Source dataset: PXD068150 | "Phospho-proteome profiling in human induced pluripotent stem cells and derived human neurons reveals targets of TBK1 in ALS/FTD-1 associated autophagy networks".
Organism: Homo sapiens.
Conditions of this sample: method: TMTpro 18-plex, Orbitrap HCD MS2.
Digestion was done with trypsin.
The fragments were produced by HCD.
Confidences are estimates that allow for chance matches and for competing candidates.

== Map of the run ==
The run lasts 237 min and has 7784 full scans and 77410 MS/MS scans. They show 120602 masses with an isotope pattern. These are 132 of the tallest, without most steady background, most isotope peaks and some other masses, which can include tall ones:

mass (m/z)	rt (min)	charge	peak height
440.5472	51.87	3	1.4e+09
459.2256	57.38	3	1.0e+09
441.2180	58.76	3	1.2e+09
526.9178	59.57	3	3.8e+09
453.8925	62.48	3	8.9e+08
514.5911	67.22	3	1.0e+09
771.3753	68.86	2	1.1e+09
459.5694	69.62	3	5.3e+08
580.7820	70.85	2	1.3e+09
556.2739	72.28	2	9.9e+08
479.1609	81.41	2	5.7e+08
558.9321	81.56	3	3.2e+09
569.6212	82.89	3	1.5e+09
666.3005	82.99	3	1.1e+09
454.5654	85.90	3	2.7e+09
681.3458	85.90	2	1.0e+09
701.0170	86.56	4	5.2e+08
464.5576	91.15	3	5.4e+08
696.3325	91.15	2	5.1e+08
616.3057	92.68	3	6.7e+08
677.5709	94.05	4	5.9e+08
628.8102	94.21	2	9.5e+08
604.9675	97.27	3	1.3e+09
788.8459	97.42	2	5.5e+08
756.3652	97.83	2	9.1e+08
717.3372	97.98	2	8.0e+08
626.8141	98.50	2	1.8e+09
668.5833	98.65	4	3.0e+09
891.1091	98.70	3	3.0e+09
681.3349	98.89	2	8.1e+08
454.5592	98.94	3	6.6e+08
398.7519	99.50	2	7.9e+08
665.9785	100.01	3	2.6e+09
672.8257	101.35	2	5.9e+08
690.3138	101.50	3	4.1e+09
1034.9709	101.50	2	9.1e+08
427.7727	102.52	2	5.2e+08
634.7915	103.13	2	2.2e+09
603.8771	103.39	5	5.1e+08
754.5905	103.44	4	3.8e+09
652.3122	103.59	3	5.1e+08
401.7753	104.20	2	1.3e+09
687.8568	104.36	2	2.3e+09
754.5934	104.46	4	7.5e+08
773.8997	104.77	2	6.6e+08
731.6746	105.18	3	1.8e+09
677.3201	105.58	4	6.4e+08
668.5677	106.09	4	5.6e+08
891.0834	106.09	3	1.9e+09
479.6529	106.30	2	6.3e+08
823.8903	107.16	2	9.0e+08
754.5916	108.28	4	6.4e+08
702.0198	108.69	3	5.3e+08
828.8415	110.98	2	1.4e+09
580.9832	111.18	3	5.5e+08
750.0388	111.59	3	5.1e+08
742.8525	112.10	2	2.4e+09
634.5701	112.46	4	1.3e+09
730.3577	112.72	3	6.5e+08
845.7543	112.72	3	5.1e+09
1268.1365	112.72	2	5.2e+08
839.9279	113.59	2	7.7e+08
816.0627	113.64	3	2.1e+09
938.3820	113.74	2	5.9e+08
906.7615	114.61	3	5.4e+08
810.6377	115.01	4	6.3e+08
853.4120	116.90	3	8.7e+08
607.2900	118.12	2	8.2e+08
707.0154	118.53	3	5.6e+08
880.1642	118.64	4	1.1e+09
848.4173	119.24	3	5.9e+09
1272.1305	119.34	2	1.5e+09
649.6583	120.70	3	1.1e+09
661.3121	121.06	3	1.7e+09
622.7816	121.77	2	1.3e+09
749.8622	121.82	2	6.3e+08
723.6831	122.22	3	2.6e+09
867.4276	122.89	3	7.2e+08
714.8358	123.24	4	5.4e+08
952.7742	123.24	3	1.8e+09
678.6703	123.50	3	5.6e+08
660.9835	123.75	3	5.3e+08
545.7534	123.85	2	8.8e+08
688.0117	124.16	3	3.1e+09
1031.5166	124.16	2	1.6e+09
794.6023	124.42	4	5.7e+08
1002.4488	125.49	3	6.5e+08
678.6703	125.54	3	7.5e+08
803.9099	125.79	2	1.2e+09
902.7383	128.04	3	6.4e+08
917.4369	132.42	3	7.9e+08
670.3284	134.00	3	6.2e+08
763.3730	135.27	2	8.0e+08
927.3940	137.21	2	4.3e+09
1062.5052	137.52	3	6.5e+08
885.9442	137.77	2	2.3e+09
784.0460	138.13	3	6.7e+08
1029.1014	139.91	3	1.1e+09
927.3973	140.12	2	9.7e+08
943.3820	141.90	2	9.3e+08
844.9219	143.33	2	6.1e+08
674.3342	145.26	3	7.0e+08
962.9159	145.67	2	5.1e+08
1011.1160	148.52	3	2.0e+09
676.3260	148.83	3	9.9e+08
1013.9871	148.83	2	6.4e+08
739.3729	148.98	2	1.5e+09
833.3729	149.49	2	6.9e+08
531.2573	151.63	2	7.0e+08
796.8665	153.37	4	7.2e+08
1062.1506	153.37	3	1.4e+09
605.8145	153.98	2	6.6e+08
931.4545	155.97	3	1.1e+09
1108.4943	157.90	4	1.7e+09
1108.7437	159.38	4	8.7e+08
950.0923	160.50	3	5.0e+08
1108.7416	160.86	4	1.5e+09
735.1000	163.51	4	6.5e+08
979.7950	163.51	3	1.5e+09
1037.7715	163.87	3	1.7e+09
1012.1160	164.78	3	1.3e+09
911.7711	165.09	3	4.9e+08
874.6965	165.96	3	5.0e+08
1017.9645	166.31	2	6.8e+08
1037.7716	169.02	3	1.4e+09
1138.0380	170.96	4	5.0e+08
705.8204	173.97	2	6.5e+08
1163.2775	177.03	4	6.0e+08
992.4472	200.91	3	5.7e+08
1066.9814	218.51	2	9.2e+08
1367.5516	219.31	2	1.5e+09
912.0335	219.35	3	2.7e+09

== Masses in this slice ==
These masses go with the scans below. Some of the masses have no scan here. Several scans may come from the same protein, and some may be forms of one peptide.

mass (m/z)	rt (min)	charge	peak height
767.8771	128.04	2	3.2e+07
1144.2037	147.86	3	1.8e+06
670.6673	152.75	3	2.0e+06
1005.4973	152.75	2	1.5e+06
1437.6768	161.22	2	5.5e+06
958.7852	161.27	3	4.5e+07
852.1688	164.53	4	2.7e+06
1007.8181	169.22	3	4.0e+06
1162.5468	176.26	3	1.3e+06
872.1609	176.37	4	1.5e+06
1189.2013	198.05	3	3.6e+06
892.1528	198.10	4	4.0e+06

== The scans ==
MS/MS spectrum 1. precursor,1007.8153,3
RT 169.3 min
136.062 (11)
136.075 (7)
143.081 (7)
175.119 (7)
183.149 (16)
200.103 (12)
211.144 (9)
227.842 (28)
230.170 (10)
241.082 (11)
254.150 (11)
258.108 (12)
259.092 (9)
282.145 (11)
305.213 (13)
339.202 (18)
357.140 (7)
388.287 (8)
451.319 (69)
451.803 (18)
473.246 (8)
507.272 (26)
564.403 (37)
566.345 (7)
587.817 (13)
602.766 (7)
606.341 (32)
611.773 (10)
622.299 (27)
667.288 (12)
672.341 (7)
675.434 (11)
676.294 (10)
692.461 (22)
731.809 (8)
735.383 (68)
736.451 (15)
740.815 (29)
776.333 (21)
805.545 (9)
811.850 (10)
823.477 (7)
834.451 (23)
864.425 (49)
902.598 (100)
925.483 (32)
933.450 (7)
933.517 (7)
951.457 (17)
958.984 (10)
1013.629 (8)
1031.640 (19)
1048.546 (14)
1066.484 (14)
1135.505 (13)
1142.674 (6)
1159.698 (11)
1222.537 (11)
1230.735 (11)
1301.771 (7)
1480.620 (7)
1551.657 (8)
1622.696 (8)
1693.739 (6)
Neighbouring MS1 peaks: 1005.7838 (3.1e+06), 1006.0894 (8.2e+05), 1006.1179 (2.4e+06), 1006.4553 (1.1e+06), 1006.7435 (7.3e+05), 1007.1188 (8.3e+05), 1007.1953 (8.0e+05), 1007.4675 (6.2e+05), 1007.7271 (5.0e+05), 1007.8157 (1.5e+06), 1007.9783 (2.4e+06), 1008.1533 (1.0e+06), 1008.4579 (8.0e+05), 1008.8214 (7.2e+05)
Peptide call: [+304.2071]-SDVEESDS[+79.9663]SEEAAAAQEPLQLK[+304.2071]
Estimated confidence: 0.75
Alternatives: [+304.2071]-SDVEESDSS[+79.9663]EEAAAAQEPLQLK[+304.2071] (confidence 0.25)
The fragments leave the site open.
Source protein: Ceramide synthase 4 (CERS4, Q9HA82)
Peak annotations for the first candidate:
143.081 internal AA
183.149 internal PL-CO
200.103 internal AQ
211.144 internal PL
241.082 internal EE-H2O
258.108 internal QE
259.092 internal EE
305.213 intact tag
339.202 internal PLQ
451.319 y1
451.803 y5 2+
507.272 b2
564.403 y2
606.341 b3
675.434 y3-NH3
692.461 y3
735.383 b4
805.545 y4
864.425 b5
902.598 y5
933.450 b6-H2O
951.457 b6
1013.629 y6-H2O
1031.640 y6
1066.484 b7
1135.505 b8-H3PO4
1142.674 y7-NH3
1159.698 y7
1222.537 b9-H3PO4
1230.735 y8
1301.771 y9
1480.620 b11-H3PO4
1551.657 b12-H3PO4
1622.696 b13-H3PO4
1693.739 b14-H3PO4

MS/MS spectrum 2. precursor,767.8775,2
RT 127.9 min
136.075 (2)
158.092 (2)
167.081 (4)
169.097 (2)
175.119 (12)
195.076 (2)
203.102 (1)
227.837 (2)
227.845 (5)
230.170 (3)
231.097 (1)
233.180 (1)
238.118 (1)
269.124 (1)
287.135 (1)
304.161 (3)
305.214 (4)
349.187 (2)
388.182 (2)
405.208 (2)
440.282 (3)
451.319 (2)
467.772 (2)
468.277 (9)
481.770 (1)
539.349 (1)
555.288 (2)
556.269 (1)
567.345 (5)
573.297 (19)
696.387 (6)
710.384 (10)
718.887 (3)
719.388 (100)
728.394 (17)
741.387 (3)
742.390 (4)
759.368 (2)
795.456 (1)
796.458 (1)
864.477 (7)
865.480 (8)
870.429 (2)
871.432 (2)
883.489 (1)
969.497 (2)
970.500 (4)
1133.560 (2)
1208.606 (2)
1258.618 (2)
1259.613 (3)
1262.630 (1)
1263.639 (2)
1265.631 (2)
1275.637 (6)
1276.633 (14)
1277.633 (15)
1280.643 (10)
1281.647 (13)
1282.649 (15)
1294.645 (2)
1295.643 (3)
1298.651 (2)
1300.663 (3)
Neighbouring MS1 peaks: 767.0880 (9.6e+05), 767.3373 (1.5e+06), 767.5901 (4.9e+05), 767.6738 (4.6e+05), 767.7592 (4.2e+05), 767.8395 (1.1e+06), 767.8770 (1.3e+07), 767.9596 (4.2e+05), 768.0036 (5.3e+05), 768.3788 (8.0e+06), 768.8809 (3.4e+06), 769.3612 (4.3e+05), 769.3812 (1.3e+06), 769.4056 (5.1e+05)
Peptide call: [+304.2071]-YVEVS[+79.9663]PATER
Estimated confidence: 0.99
Source protein: RNA-binding protein 12 (RBM12, Q9NTZ6)
Peak annotations:
136.075 imm(Y)
158.092 y1-NH3
175.119 y1
287.135 y2-NH3
304.161 y2
305.214 intact tag
388.182 y3-NH3
405.208 y3
440.282 a1
468.277 b1
539.349 a2
555.288 y5-H2O
556.269 y5-NH3
567.345 b2
573.297 y5
696.387 b3
718.887 precursor-H3PO4 2+
741.387 y7-H3PO4
759.368 precursor-NH3 2+
795.456 b4
864.477 b5-H3PO4
870.429 y8-H3PO4
969.497 y9-H3PO4

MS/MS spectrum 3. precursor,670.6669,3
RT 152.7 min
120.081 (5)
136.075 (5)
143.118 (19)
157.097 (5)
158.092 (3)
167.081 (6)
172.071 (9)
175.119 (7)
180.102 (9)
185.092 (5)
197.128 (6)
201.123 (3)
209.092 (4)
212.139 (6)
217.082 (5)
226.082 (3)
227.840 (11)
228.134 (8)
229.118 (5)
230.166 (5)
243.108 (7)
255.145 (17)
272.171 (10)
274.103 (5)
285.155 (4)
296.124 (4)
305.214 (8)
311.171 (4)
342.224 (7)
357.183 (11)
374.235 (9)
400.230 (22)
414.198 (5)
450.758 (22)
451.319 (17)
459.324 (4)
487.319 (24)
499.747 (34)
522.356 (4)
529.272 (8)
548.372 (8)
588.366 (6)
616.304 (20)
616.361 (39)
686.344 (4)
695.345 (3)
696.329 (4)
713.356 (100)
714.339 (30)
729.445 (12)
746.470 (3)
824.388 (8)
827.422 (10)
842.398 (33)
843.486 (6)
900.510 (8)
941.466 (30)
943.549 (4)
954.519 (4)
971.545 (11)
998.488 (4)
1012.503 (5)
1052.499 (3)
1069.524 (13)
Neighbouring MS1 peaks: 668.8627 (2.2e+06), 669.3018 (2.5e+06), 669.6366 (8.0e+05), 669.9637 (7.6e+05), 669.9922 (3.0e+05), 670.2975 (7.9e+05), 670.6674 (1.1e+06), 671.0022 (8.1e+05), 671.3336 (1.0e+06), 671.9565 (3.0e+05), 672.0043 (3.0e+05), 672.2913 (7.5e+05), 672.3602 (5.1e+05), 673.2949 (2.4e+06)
Peptide call: [+304.2071]-S[+79.9663]LELNGAVEPSEGAPR
Estimated confidence: 0.99
Source protein: Striatin-4 (STRN4, Q9NRL3)
Peak annotations:
157.097 internal PS-CO
158.092 y1-NH3
167.081 internal PS-H2O
172.071 internal NG
175.119 y1
185.092 internal PS
201.123 internal VE-CO
217.082 internal SE
228.134 internal LN
229.118 internal VE
243.108 internal NGA
255.145 y2-NH3
272.171 y2
274.103 internal SEG
285.155 internal LNG
305.214 intact tag
357.183 y7 2+
400.230 y4
414.198 internal ELNG
487.319 b2-H3PO4
529.272 y5
616.304 y6
616.361 b3-H3PO4
686.344 a3
695.345 y7-H2O
696.329 b3-H2O
713.356 y7
714.339 b3
729.445 b4-H3PO4
824.388 y8-H2O
827.422 b4
842.398 y8
843.486 b5-H3PO4
900.510 b6-H3PO4
941.466 b5
971.545 b7-H3PO4
998.488 b6
1012.503 y10
1052.499 b7-NH3
1069.524 b7

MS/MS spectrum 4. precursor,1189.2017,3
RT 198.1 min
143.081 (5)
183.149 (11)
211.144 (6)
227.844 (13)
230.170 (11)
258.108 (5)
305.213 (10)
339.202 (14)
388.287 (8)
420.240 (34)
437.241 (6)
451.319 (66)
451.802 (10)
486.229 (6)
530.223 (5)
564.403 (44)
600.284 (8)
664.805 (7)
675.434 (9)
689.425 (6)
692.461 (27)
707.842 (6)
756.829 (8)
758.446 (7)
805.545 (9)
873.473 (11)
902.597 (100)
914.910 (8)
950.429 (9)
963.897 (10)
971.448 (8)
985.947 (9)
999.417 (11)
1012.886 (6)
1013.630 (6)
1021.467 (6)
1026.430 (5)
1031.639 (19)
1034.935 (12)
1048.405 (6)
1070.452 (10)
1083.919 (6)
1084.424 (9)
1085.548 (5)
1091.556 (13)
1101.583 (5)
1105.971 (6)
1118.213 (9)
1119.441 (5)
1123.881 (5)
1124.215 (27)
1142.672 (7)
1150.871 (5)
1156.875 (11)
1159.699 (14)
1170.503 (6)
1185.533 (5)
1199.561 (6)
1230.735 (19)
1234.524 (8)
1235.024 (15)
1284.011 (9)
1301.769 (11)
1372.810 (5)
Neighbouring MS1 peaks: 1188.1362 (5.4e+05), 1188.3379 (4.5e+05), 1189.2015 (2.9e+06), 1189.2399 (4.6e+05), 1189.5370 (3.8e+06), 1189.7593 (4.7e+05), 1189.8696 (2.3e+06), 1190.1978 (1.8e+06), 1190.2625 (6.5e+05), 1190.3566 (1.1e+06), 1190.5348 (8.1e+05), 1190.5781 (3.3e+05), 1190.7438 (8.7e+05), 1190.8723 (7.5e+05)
Peptide call: [+304.2071]-DIRS[+79.9663]DVEES[+79.9663]DSS[+79.9663]EEAAAAQEPLQLK[+304.2071]
Estimated confidence: 0.50
Alternatives: [+304.2071]-DIRS[+79.9663]DVEES[+79.9663]DS[+79.9663]SEEAAAAQEPLQLK[+304.2071] (confidence 0.45)
The fragments leave the site open.
Source protein: Ceramide synthase 4 (CERS4, Q9HA82)
Peak annotations for the first candidate:
143.081 internal AA
183.149 internal PL-CO
211.144 internal PL
258.108 internal QE
305.213 intact tag
339.202 internal PLQ
420.240 b1
437.241 b5-H3PO4 2+
451.319 y1
451.802 y5 2+
486.229 b5 2+
564.403 y2
600.284 b7 2+
664.805 b8 2+
675.434 y3-NH3
689.425 b3
692.461 y3
756.829 b10-H3PO4 2+
758.446 b4-H3PO4
805.545 y4
873.473 b5-H3PO4
902.597 y5
971.448 b5
1012.886 b14-H3PO4 2+
1013.630 y6-H2O
1031.639 y6
1048.405 b15-H3PO4 2+
1083.919 b16-H3PO4 2+
1084.424 b16-H3PO4 2+ iso1
1101.583 b7-H3PO4
1119.441 b17-H3PO4 2+
1142.672 y7-NH3
1159.699 y7
1199.561 b7
1230.735 y8
1301.769 y9
1372.810 y10

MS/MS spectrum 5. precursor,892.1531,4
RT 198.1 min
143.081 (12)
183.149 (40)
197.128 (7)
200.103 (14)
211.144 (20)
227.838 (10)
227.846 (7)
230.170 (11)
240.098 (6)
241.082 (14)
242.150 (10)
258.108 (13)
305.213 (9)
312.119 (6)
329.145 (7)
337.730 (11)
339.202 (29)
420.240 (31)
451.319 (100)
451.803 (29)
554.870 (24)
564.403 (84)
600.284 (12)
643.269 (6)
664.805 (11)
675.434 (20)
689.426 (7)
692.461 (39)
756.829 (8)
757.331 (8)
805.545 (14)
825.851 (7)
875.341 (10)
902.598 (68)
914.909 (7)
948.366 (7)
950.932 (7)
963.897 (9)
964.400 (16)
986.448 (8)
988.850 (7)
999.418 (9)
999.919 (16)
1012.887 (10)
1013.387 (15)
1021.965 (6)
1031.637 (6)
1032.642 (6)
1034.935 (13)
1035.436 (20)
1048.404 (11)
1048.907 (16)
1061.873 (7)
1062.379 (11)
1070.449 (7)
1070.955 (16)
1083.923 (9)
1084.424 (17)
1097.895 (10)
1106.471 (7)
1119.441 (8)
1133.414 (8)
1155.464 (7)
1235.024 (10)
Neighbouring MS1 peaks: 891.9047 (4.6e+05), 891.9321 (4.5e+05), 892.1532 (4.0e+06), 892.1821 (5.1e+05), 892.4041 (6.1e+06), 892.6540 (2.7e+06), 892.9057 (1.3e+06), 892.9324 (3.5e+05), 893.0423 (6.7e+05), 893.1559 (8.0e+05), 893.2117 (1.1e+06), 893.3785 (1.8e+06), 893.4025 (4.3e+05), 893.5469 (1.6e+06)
Peptide call: [+304.2071]-DIRS[+79.9663]DVEES[+79.9663]DS[+79.9663]SEEAAAAQEPLQLK[+304.2071]
Estimated confidence: 0.45
Alternatives: [+304.2071]-DIRS[+79.9663]DVEES[+79.9663]DSS[+79.9663]EEAAAAQEPLQLK[+304.2071] (confidence 0.40)
The fragments leave the site open.
Source protein: Ceramide synthase 4 (CERS4, Q9HA82)
Peak annotations for the first candidate:
143.081 internal AA
183.149 internal PL-CO
200.103 internal AQ
211.144 internal PL
240.098 internal QE-H2O
242.150 internal LQ
258.108 internal QE
305.213 intact tag
329.145 internal AQE
339.202 internal PLQ
420.240 b1
451.319 y1
451.803 y5 2+
564.403 y2
600.284 b7 2+
664.805 b8 2+
675.434 y3-NH3
689.426 b3
692.461 y3
756.829 b10-H3PO4 2+
757.331 b10-H3PO4 2+ iso1
805.545 y4
902.598 y5
948.366 b13-H3PO4 2+
988.850 b13-NH3 2+
1012.887 b14-H3PO4 2+
1013.387 b14-H3PO4 2+ iso1
1031.637 y6
1032.642 y6 iso1
1048.404 b15-H3PO4 2+
1048.907 b15-H3PO4 2+ iso1
1061.873 b14 2+
1062.379 b14 2+ iso1
1083.923 b16-H3PO4 2+
1084.424 b16-H3PO4 2+ iso1
1119.441 b17-H3PO4 2+

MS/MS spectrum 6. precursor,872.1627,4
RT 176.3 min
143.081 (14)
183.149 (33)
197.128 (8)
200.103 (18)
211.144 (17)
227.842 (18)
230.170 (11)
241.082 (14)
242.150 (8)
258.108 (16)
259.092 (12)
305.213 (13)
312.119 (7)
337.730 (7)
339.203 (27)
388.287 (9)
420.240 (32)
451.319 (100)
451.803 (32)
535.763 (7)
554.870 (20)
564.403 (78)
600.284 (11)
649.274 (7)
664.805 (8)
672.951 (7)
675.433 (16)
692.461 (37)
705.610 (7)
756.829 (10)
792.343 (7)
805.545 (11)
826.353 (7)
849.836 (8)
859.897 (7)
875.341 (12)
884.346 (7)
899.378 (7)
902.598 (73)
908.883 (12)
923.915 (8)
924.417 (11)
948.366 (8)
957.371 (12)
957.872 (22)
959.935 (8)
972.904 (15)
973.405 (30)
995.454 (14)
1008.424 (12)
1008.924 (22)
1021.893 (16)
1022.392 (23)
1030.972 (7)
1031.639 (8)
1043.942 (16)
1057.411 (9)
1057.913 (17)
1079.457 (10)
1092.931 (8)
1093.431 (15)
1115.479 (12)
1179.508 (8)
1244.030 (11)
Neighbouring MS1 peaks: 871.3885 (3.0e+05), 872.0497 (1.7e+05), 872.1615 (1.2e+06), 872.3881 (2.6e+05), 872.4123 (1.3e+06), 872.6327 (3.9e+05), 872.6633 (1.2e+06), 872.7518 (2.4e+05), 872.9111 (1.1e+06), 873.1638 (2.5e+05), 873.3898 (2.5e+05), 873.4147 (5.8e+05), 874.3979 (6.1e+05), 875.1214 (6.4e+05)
Peptide call: [+304.2071]-DIRS[+79.9663]DVEES[+79.9663]DSSEEAAAAQEPLQLK[+304.2071]
Estimated confidence: 0.85
Alternatives: [+304.2071]-DIRS[+79.9663]DVEESDS[+79.9663]SEEAAAAQEPLQLK[+304.2071] (confidence 0.05)
The fragments leave the site open.
Source protein: Ceramide synthase 4 (CERS4, Q9HA82)
Peak annotations for the first candidate:
143.081 internal AA
183.149 internal PL-CO
200.103 internal AQ
211.144 internal PL
241.082 internal EE-H2O
242.150 internal LQ
258.108 internal QE
259.092 internal EE
305.213 intact tag
339.203 internal PLQ
420.240 b1
451.319 y1
451.803 y5 2+
535.763 b6 2+
564.403 y2
600.284 b7 2+
664.805 b8 2+
675.433 y3-NH3
692.461 y3
756.829 b10-H3PO4 2+
805.545 y4
902.598 y5
948.366 b13-H2O 2+
957.371 b13 2+
957.872 b13 2+ iso1
972.904 b14-H3PO4 2+
973.405 b14-H3PO4 2+ iso1
1008.424 b15-H3PO4 2+
1008.924 b15-H3PO4 2+ iso1
1021.893 b14 2+
1022.392 b14 2+ iso1
1031.639 y6
1043.942 b16-H3PO4 2+
1057.411 b15 2+
1057.913 b15 2+ iso1
1079.457 b17-H3PO4 2+
1092.931 b16 2+
1093.431 b16 2+ iso1

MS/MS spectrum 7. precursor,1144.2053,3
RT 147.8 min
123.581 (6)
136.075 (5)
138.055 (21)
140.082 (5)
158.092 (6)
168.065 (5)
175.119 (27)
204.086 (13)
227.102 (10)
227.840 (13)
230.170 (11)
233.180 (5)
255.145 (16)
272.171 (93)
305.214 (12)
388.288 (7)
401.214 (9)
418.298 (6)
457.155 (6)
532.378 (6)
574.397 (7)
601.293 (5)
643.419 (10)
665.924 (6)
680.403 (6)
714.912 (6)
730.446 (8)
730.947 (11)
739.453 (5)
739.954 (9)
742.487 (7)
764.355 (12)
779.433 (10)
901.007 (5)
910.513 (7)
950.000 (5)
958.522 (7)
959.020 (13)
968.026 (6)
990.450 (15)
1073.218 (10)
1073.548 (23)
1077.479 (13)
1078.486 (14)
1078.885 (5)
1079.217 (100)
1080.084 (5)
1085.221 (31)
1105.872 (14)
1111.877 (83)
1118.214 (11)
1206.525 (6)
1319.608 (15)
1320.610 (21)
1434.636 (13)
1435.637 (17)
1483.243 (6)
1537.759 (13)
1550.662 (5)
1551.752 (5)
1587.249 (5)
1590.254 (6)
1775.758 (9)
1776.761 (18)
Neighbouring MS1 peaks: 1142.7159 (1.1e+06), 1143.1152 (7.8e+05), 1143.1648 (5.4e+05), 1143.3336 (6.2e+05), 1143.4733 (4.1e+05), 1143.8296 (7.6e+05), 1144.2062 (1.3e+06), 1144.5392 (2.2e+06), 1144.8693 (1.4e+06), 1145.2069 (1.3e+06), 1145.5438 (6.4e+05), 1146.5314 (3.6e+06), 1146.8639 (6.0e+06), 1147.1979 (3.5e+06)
Peptide call: [+304.2071]-LRS[+79.9663]VSK[+304.2071]S[+79.9663]EPEDDIESPEYAEEPR
Estimated confidence: 0.80
Alternatives: [+304.2071]-LRS[+79.9663]VS[+79.9663]K[+304.2071]SEPEDDIESPEYAEEPR (confidence 0.10); [+304.2071]-LRSVS[+79.9663]K[+304.2071]S[+79.9663]EPEDDIESPEYAEEPR (confidence 0.05)
The fragments leave the site open.
Source protein: NHS-like protein 2 (NHSL2, Q5HYW2)
Peak annotations for the first candidate:
136.075 imm(Y)
158.092 y1-NH3
175.119 y1
255.145 y2-NH3
272.171 y2
305.214 intact tag
401.214 y3
418.298 b1
457.155 internal PEDD
574.397 b2
601.293 y5
643.419 b3-H3PO4
680.403 b6 2+
714.912 b7-H3PO4 2+
742.487 b4-H3PO4
764.355 y6
779.433 b8-H3PO4 2+
950.000 b11-H3PO4 2+
990.450 y8
1077.479 y9
1078.486 y9 iso1
1206.525 y10
1319.608 y11
1320.610 y11 iso1
1434.636 y12
1435.637 y12 iso1
1775.758 y15

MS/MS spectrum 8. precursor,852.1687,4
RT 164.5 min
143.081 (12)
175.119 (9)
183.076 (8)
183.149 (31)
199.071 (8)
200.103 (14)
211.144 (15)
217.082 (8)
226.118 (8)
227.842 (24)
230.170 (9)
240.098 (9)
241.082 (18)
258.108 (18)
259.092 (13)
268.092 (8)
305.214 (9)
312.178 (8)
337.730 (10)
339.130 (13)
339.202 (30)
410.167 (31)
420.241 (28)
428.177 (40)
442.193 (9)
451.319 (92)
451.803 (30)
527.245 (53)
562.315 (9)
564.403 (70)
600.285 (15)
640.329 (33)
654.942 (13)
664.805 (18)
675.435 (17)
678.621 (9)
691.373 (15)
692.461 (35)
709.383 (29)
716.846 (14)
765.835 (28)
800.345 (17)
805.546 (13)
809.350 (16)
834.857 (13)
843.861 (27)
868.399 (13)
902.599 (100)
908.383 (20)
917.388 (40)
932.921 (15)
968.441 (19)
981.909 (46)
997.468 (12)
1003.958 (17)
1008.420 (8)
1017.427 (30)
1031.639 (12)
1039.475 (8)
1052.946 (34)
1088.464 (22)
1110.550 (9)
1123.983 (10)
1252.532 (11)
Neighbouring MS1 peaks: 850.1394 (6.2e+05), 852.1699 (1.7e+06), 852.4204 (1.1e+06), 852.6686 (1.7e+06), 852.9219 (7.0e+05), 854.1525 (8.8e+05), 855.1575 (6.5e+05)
Relative to scan 6, this peptide measures about 79.98 Da lighter. Shared peaks include that scan's b8 2+, y1, y2, y3, y4, y5, y5 2+ and y6. Moved by the same mass, divided by the ion's charge: that scan's b13 2+ to 917.388, b14 2+ to 981.909, b15 2+ to 1017.427, b16 2+ to 1052.946.
Peptide call: [+304.2071]-DIRS[+79.9663]DVEESDSSEEAAAAQEPLQLK[+304.2071]
Estimated confidence: 0.95
Source protein: Ceramide synthase 4 (CERS4, Q9HA82)
Peak annotations:
143.081 internal AA
183.149 internal PL-CO
199.071 internal ES-H2O
200.103 internal AQ
211.144 internal PL
217.082 internal ES
240.098 internal QE-H2O
241.082 internal EE-H2O
258.108 internal QE
259.092 internal EE
305.214 intact tag
339.202 internal PLQ
420.241 b1
451.319 y1
451.803 y5 2+
527.245 b6-NH3 2+
564.403 y2
600.285 b7 2+
664.805 b8 2+
675.435 y3-NH3
692.461 y3
716.846 b10-H3PO4 2+
765.835 b10 2+
800.345 b11-H2O 2+
805.546 y4
809.350 b11 2+
843.861 b12-H2O 2+
868.399 b13-H3PO4 2+
902.599 y5
908.383 b13-H2O 2+
917.388 b13 2+
932.921 b14-H3PO4 2+
968.441 b15-H3PO4 2+
981.909 b14 2+
1003.958 b16-H3PO4 2+
1008.420 b15-H2O 2+
1017.427 b15 2+
1031.639 y6
1039.475 b17-H3PO4 2+
1052.946 b16 2+
1088.464 b17 2+
1123.983 b18 2+
1252.532 b20 2+

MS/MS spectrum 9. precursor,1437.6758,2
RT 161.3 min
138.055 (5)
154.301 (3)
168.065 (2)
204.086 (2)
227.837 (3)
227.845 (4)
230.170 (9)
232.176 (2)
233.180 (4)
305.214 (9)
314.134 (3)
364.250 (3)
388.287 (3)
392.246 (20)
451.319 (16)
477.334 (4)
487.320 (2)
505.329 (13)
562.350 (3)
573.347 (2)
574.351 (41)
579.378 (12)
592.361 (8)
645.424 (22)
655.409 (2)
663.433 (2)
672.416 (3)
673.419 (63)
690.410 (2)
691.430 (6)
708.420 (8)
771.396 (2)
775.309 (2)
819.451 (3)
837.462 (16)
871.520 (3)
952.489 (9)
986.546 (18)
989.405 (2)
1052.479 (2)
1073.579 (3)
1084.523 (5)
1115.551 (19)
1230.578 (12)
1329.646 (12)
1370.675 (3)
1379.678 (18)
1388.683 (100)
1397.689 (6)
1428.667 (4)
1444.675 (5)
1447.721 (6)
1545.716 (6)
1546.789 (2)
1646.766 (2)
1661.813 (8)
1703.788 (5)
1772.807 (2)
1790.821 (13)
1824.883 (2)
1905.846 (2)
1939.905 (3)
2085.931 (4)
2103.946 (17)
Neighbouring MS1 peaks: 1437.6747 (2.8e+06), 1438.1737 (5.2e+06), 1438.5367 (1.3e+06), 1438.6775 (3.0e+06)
Peptide call: [+304.2071]-SLS[+79.9663]VPTDSGTTDVDYDEEQK[+304.2071]
Estimated confidence: 0.99
Source protein: NHS-like protein 2 (NHSL2, Q5HYW2)
Peak annotations:
305.214 intact tag
314.134 internal PTD
364.250 a1
392.246 b1
451.319 y1
477.334 a2
487.320 b2-H2O
505.329 b2
562.350 y2-NH3
574.351 b3-H3PO4
579.378 y2
673.419 b4-H3PO4
690.410 y3-H2O
708.420 y3
771.396 b4
819.451 y4-H2O
837.462 y4
871.520 b6-H3PO4
952.489 y5
986.546 b7-H3PO4
1052.479 y16 2+
1073.579 b8-H3PO4
1084.523 b7
1115.551 y6
1230.578 y7
1388.683 precursor-H3PO4 2+
1428.667 precursor-H2O 2+
1444.675 y9
1447.721 b12-H3PO4
1546.789 b13-H3PO4
1646.766 y11
1661.813 b14-H3PO4
1703.788 y12
1772.807 y13-H2O
1790.821 y13
1824.883 b15-H3PO4
1905.846 y14
1939.905 b16-H3PO4
2085.931 y16-H2O
2103.946 y16

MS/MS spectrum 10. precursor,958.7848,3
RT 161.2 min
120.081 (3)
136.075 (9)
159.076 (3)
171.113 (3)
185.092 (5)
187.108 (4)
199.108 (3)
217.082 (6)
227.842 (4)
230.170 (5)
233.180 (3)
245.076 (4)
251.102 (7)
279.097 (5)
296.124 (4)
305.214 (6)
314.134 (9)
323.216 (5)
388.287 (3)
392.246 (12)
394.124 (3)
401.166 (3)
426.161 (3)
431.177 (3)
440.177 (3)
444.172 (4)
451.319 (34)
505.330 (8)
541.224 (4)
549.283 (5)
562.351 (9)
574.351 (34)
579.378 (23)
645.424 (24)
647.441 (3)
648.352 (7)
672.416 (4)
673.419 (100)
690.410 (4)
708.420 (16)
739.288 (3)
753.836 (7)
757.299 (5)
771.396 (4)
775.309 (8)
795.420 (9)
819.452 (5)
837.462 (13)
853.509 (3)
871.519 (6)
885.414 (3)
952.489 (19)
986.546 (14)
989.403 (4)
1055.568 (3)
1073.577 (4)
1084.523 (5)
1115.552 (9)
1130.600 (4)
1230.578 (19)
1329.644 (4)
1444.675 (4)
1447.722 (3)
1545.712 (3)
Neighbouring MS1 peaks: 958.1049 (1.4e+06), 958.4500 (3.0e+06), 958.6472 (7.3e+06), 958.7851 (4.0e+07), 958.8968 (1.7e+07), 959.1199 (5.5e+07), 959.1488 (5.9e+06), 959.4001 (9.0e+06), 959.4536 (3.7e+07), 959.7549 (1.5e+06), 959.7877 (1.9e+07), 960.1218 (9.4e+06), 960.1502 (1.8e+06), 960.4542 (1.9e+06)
Same neutral mass as scan 9, in a different charge state and at about the same time. Recurring here: that scan's y1, y2, y3, y4, y5, y6, y7 and y9.
Peptide call: [+304.2071]-SLS[+79.9663]VPTDSGTTDVDYDEEQK[+304.2071]
Estimated confidence: 0.99
Source protein: NHS-like protein 2 (NHSL2, Q5HYW2)
Peak annotations:
136.075 imm(Y)
159.076 internal GT
171.113 internal PT-CO
199.108 internal PT
217.082 internal TD
245.076 internal DE
251.102 internal DY-CO
279.097 internal DY
296.124 internal PTD-H2O
305.214 intact tag
314.134 internal PTD
392.246 b1
394.124 internal DYD
401.166 internal PTDS
431.177 internal TDVD
451.319 y1
505.330 b2
562.351 y2-NH3
574.351 b3-H3PO4
579.378 y2
673.419 b4-H3PO4
690.410 y3-H2O
708.420 y3
771.396 b4
819.452 y4-H2O
837.462 y4
871.519 b6-H3PO4
952.489 y5
986.546 b7-H3PO4
1073.577 b8-H3PO4
1084.523 b7
1115.552 y6
1130.600 b9-H3PO4
1230.578 y7
1444.675 y9
1447.722 b12-H3PO4

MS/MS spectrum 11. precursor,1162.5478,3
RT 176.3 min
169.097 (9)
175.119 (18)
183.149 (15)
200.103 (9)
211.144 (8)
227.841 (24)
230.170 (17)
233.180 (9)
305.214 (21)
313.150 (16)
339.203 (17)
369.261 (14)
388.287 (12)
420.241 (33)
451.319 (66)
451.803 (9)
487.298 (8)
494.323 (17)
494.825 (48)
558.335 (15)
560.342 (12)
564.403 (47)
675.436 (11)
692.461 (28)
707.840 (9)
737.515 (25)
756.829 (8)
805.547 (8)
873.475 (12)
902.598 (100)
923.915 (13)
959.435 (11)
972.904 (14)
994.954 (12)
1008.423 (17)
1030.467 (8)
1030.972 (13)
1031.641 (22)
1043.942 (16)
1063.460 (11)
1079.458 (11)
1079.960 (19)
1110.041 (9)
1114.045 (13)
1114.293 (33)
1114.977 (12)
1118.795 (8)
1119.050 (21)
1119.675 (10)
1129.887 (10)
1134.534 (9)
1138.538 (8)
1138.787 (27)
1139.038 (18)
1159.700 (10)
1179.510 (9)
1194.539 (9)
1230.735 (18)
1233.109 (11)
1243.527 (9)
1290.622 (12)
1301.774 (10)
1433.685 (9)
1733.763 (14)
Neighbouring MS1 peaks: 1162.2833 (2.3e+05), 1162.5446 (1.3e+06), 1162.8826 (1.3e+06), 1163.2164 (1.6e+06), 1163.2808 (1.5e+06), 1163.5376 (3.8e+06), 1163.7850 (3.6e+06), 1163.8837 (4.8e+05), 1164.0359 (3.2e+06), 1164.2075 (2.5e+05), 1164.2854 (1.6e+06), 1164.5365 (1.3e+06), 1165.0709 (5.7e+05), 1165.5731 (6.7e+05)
The same neutral mass as scan 6, in a different charge state and at about the same time. The peaks in common include scan 6's b1, y1, y2, y3, y4, y5, y5 2+ and y6.
Peptide call: [+304.2071]-DIRS[+79.9663]DVEES[+79.9663]DSSEEAAAAQEPLQLK[+304.2071]
Estimated confidence: 0.75
Alternatives: [+304.2071]-DIRSDVEESDS[+79.9663]S[+79.9663]EEAAAAQEPLQLK[+304.2071] (confidence 0.05); [+304.2071]-DIRSDVEES[+79.9663]DS[+79.9663]SEEAAAAQEPLQLK[+304.2071] (confidence 0.05); [+304.2071]-DIRSDVEES[+79.9663]DSS[+79.9663]EEAAAAQEPLQLK[+304.2071] (confidence 0.05)
The fragments leave the site open.
Source protein: Ceramide synthase 4 (CERS4, Q9HA82)
Peak annotations for the first candidate:
183.149 internal PL-CO
200.103 internal AQ
211.144 internal PL
305.214 intact tag
339.203 internal PLQ
420.241 b1
451.319 y1
451.803 y5 2+
564.403 y2
675.436 y3-NH3
692.461 y3
756.829 b10-H3PO4 2+
805.547 y4
873.475 b5-H3PO4
902.598 y5
972.904 b14-H3PO4 2+
1008.423 b15-H3PO4 2+
1031.641 y6
1043.942 b16-H3PO4 2+
1079.458 b17-H3PO4 2+
1079.960 b17-H3PO4 2+ iso1
1114.977 b18-H3PO4 2+
1129.887 precursor-H3PO4 3+
1159.700 y7
1230.735 y8
1243.527 b20-H3PO4 2+
1301.774 y9

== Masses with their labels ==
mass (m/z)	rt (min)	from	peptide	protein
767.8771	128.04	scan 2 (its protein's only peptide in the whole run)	[+304.2071]-YVEVS[+79.9663]PATER	RBM12 (rests on one peptide)
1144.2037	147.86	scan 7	[+304.2071]-LRS[+79.9663]VSK[+304.2071]S[+79.9663]EPEDDIESPEYAEEPR (site uncertain)	NHSL2
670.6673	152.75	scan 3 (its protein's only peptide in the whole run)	[+304.2071]-S[+79.9663]LELNGAVEPSEGAPR	STRN4 (rests on one peptide)
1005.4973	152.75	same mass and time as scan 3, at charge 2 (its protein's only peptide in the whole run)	[+304.2071]-S[+79.9663]LELNGAVEPSEGAPR	STRN4 (rests on one peptide)
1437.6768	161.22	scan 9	[+304.2071]-SLS[+79.9663]VPTDSGTTDVDYDEEQK[+304.2071]	NHSL2
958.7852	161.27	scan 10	[+304.2071]-SLS[+79.9663]VPTDSGTTDVDYDEEQK[+304.2071]	NHSL2
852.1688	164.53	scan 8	[+304.2071]-DIRS[+79.9663]DVEESDSSEEAAAAQEPLQLK[+304.2071]	CERS4
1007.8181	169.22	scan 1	[+304.2071]-SDVEESDS[+79.9663]SEEAAAAQEPLQLK[+304.2071] (site uncertain)	CERS4
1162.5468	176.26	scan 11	[+304.2071]-DIRS[+79.9663]DVEES[+79.9663]DSSEEAAAAQEPLQLK[+304.2071] (site uncertain)	CERS4
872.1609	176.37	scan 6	[+304.2071]-DIRS[+79.9663]DVEES[+79.9663]DSSEEAAAAQEPLQLK[+304.2071] (site uncertain)	CERS4
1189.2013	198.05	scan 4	[+304.2071]-DIRS[+79.9663]DVEES[+79.9663]DSS[+79.9663]EEAAAAQEPLQLK[+304.2071] (site uncertain)	CERS4
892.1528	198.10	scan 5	[+304.2071]-DIRS[+79.9663]DVEES[+79.9663]DS[+79.9663]SEEAAAAQEPLQLK[+304.2071] (site uncertain)	CERS4

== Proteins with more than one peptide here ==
- Scans 1, 4, 5, 6, 8 and 11: 2 peptides of Ceramide synthase 4 (CERS4, Q9HA82). These scans cover residues 339-363 of its 394 residues.
- Scans 7, 9 and 10: 2 peptides of NHS-like protein 2 (NHSL2, Q5HYW2). These scans cover residues 498-517 and 833-855 of its 1225 residues.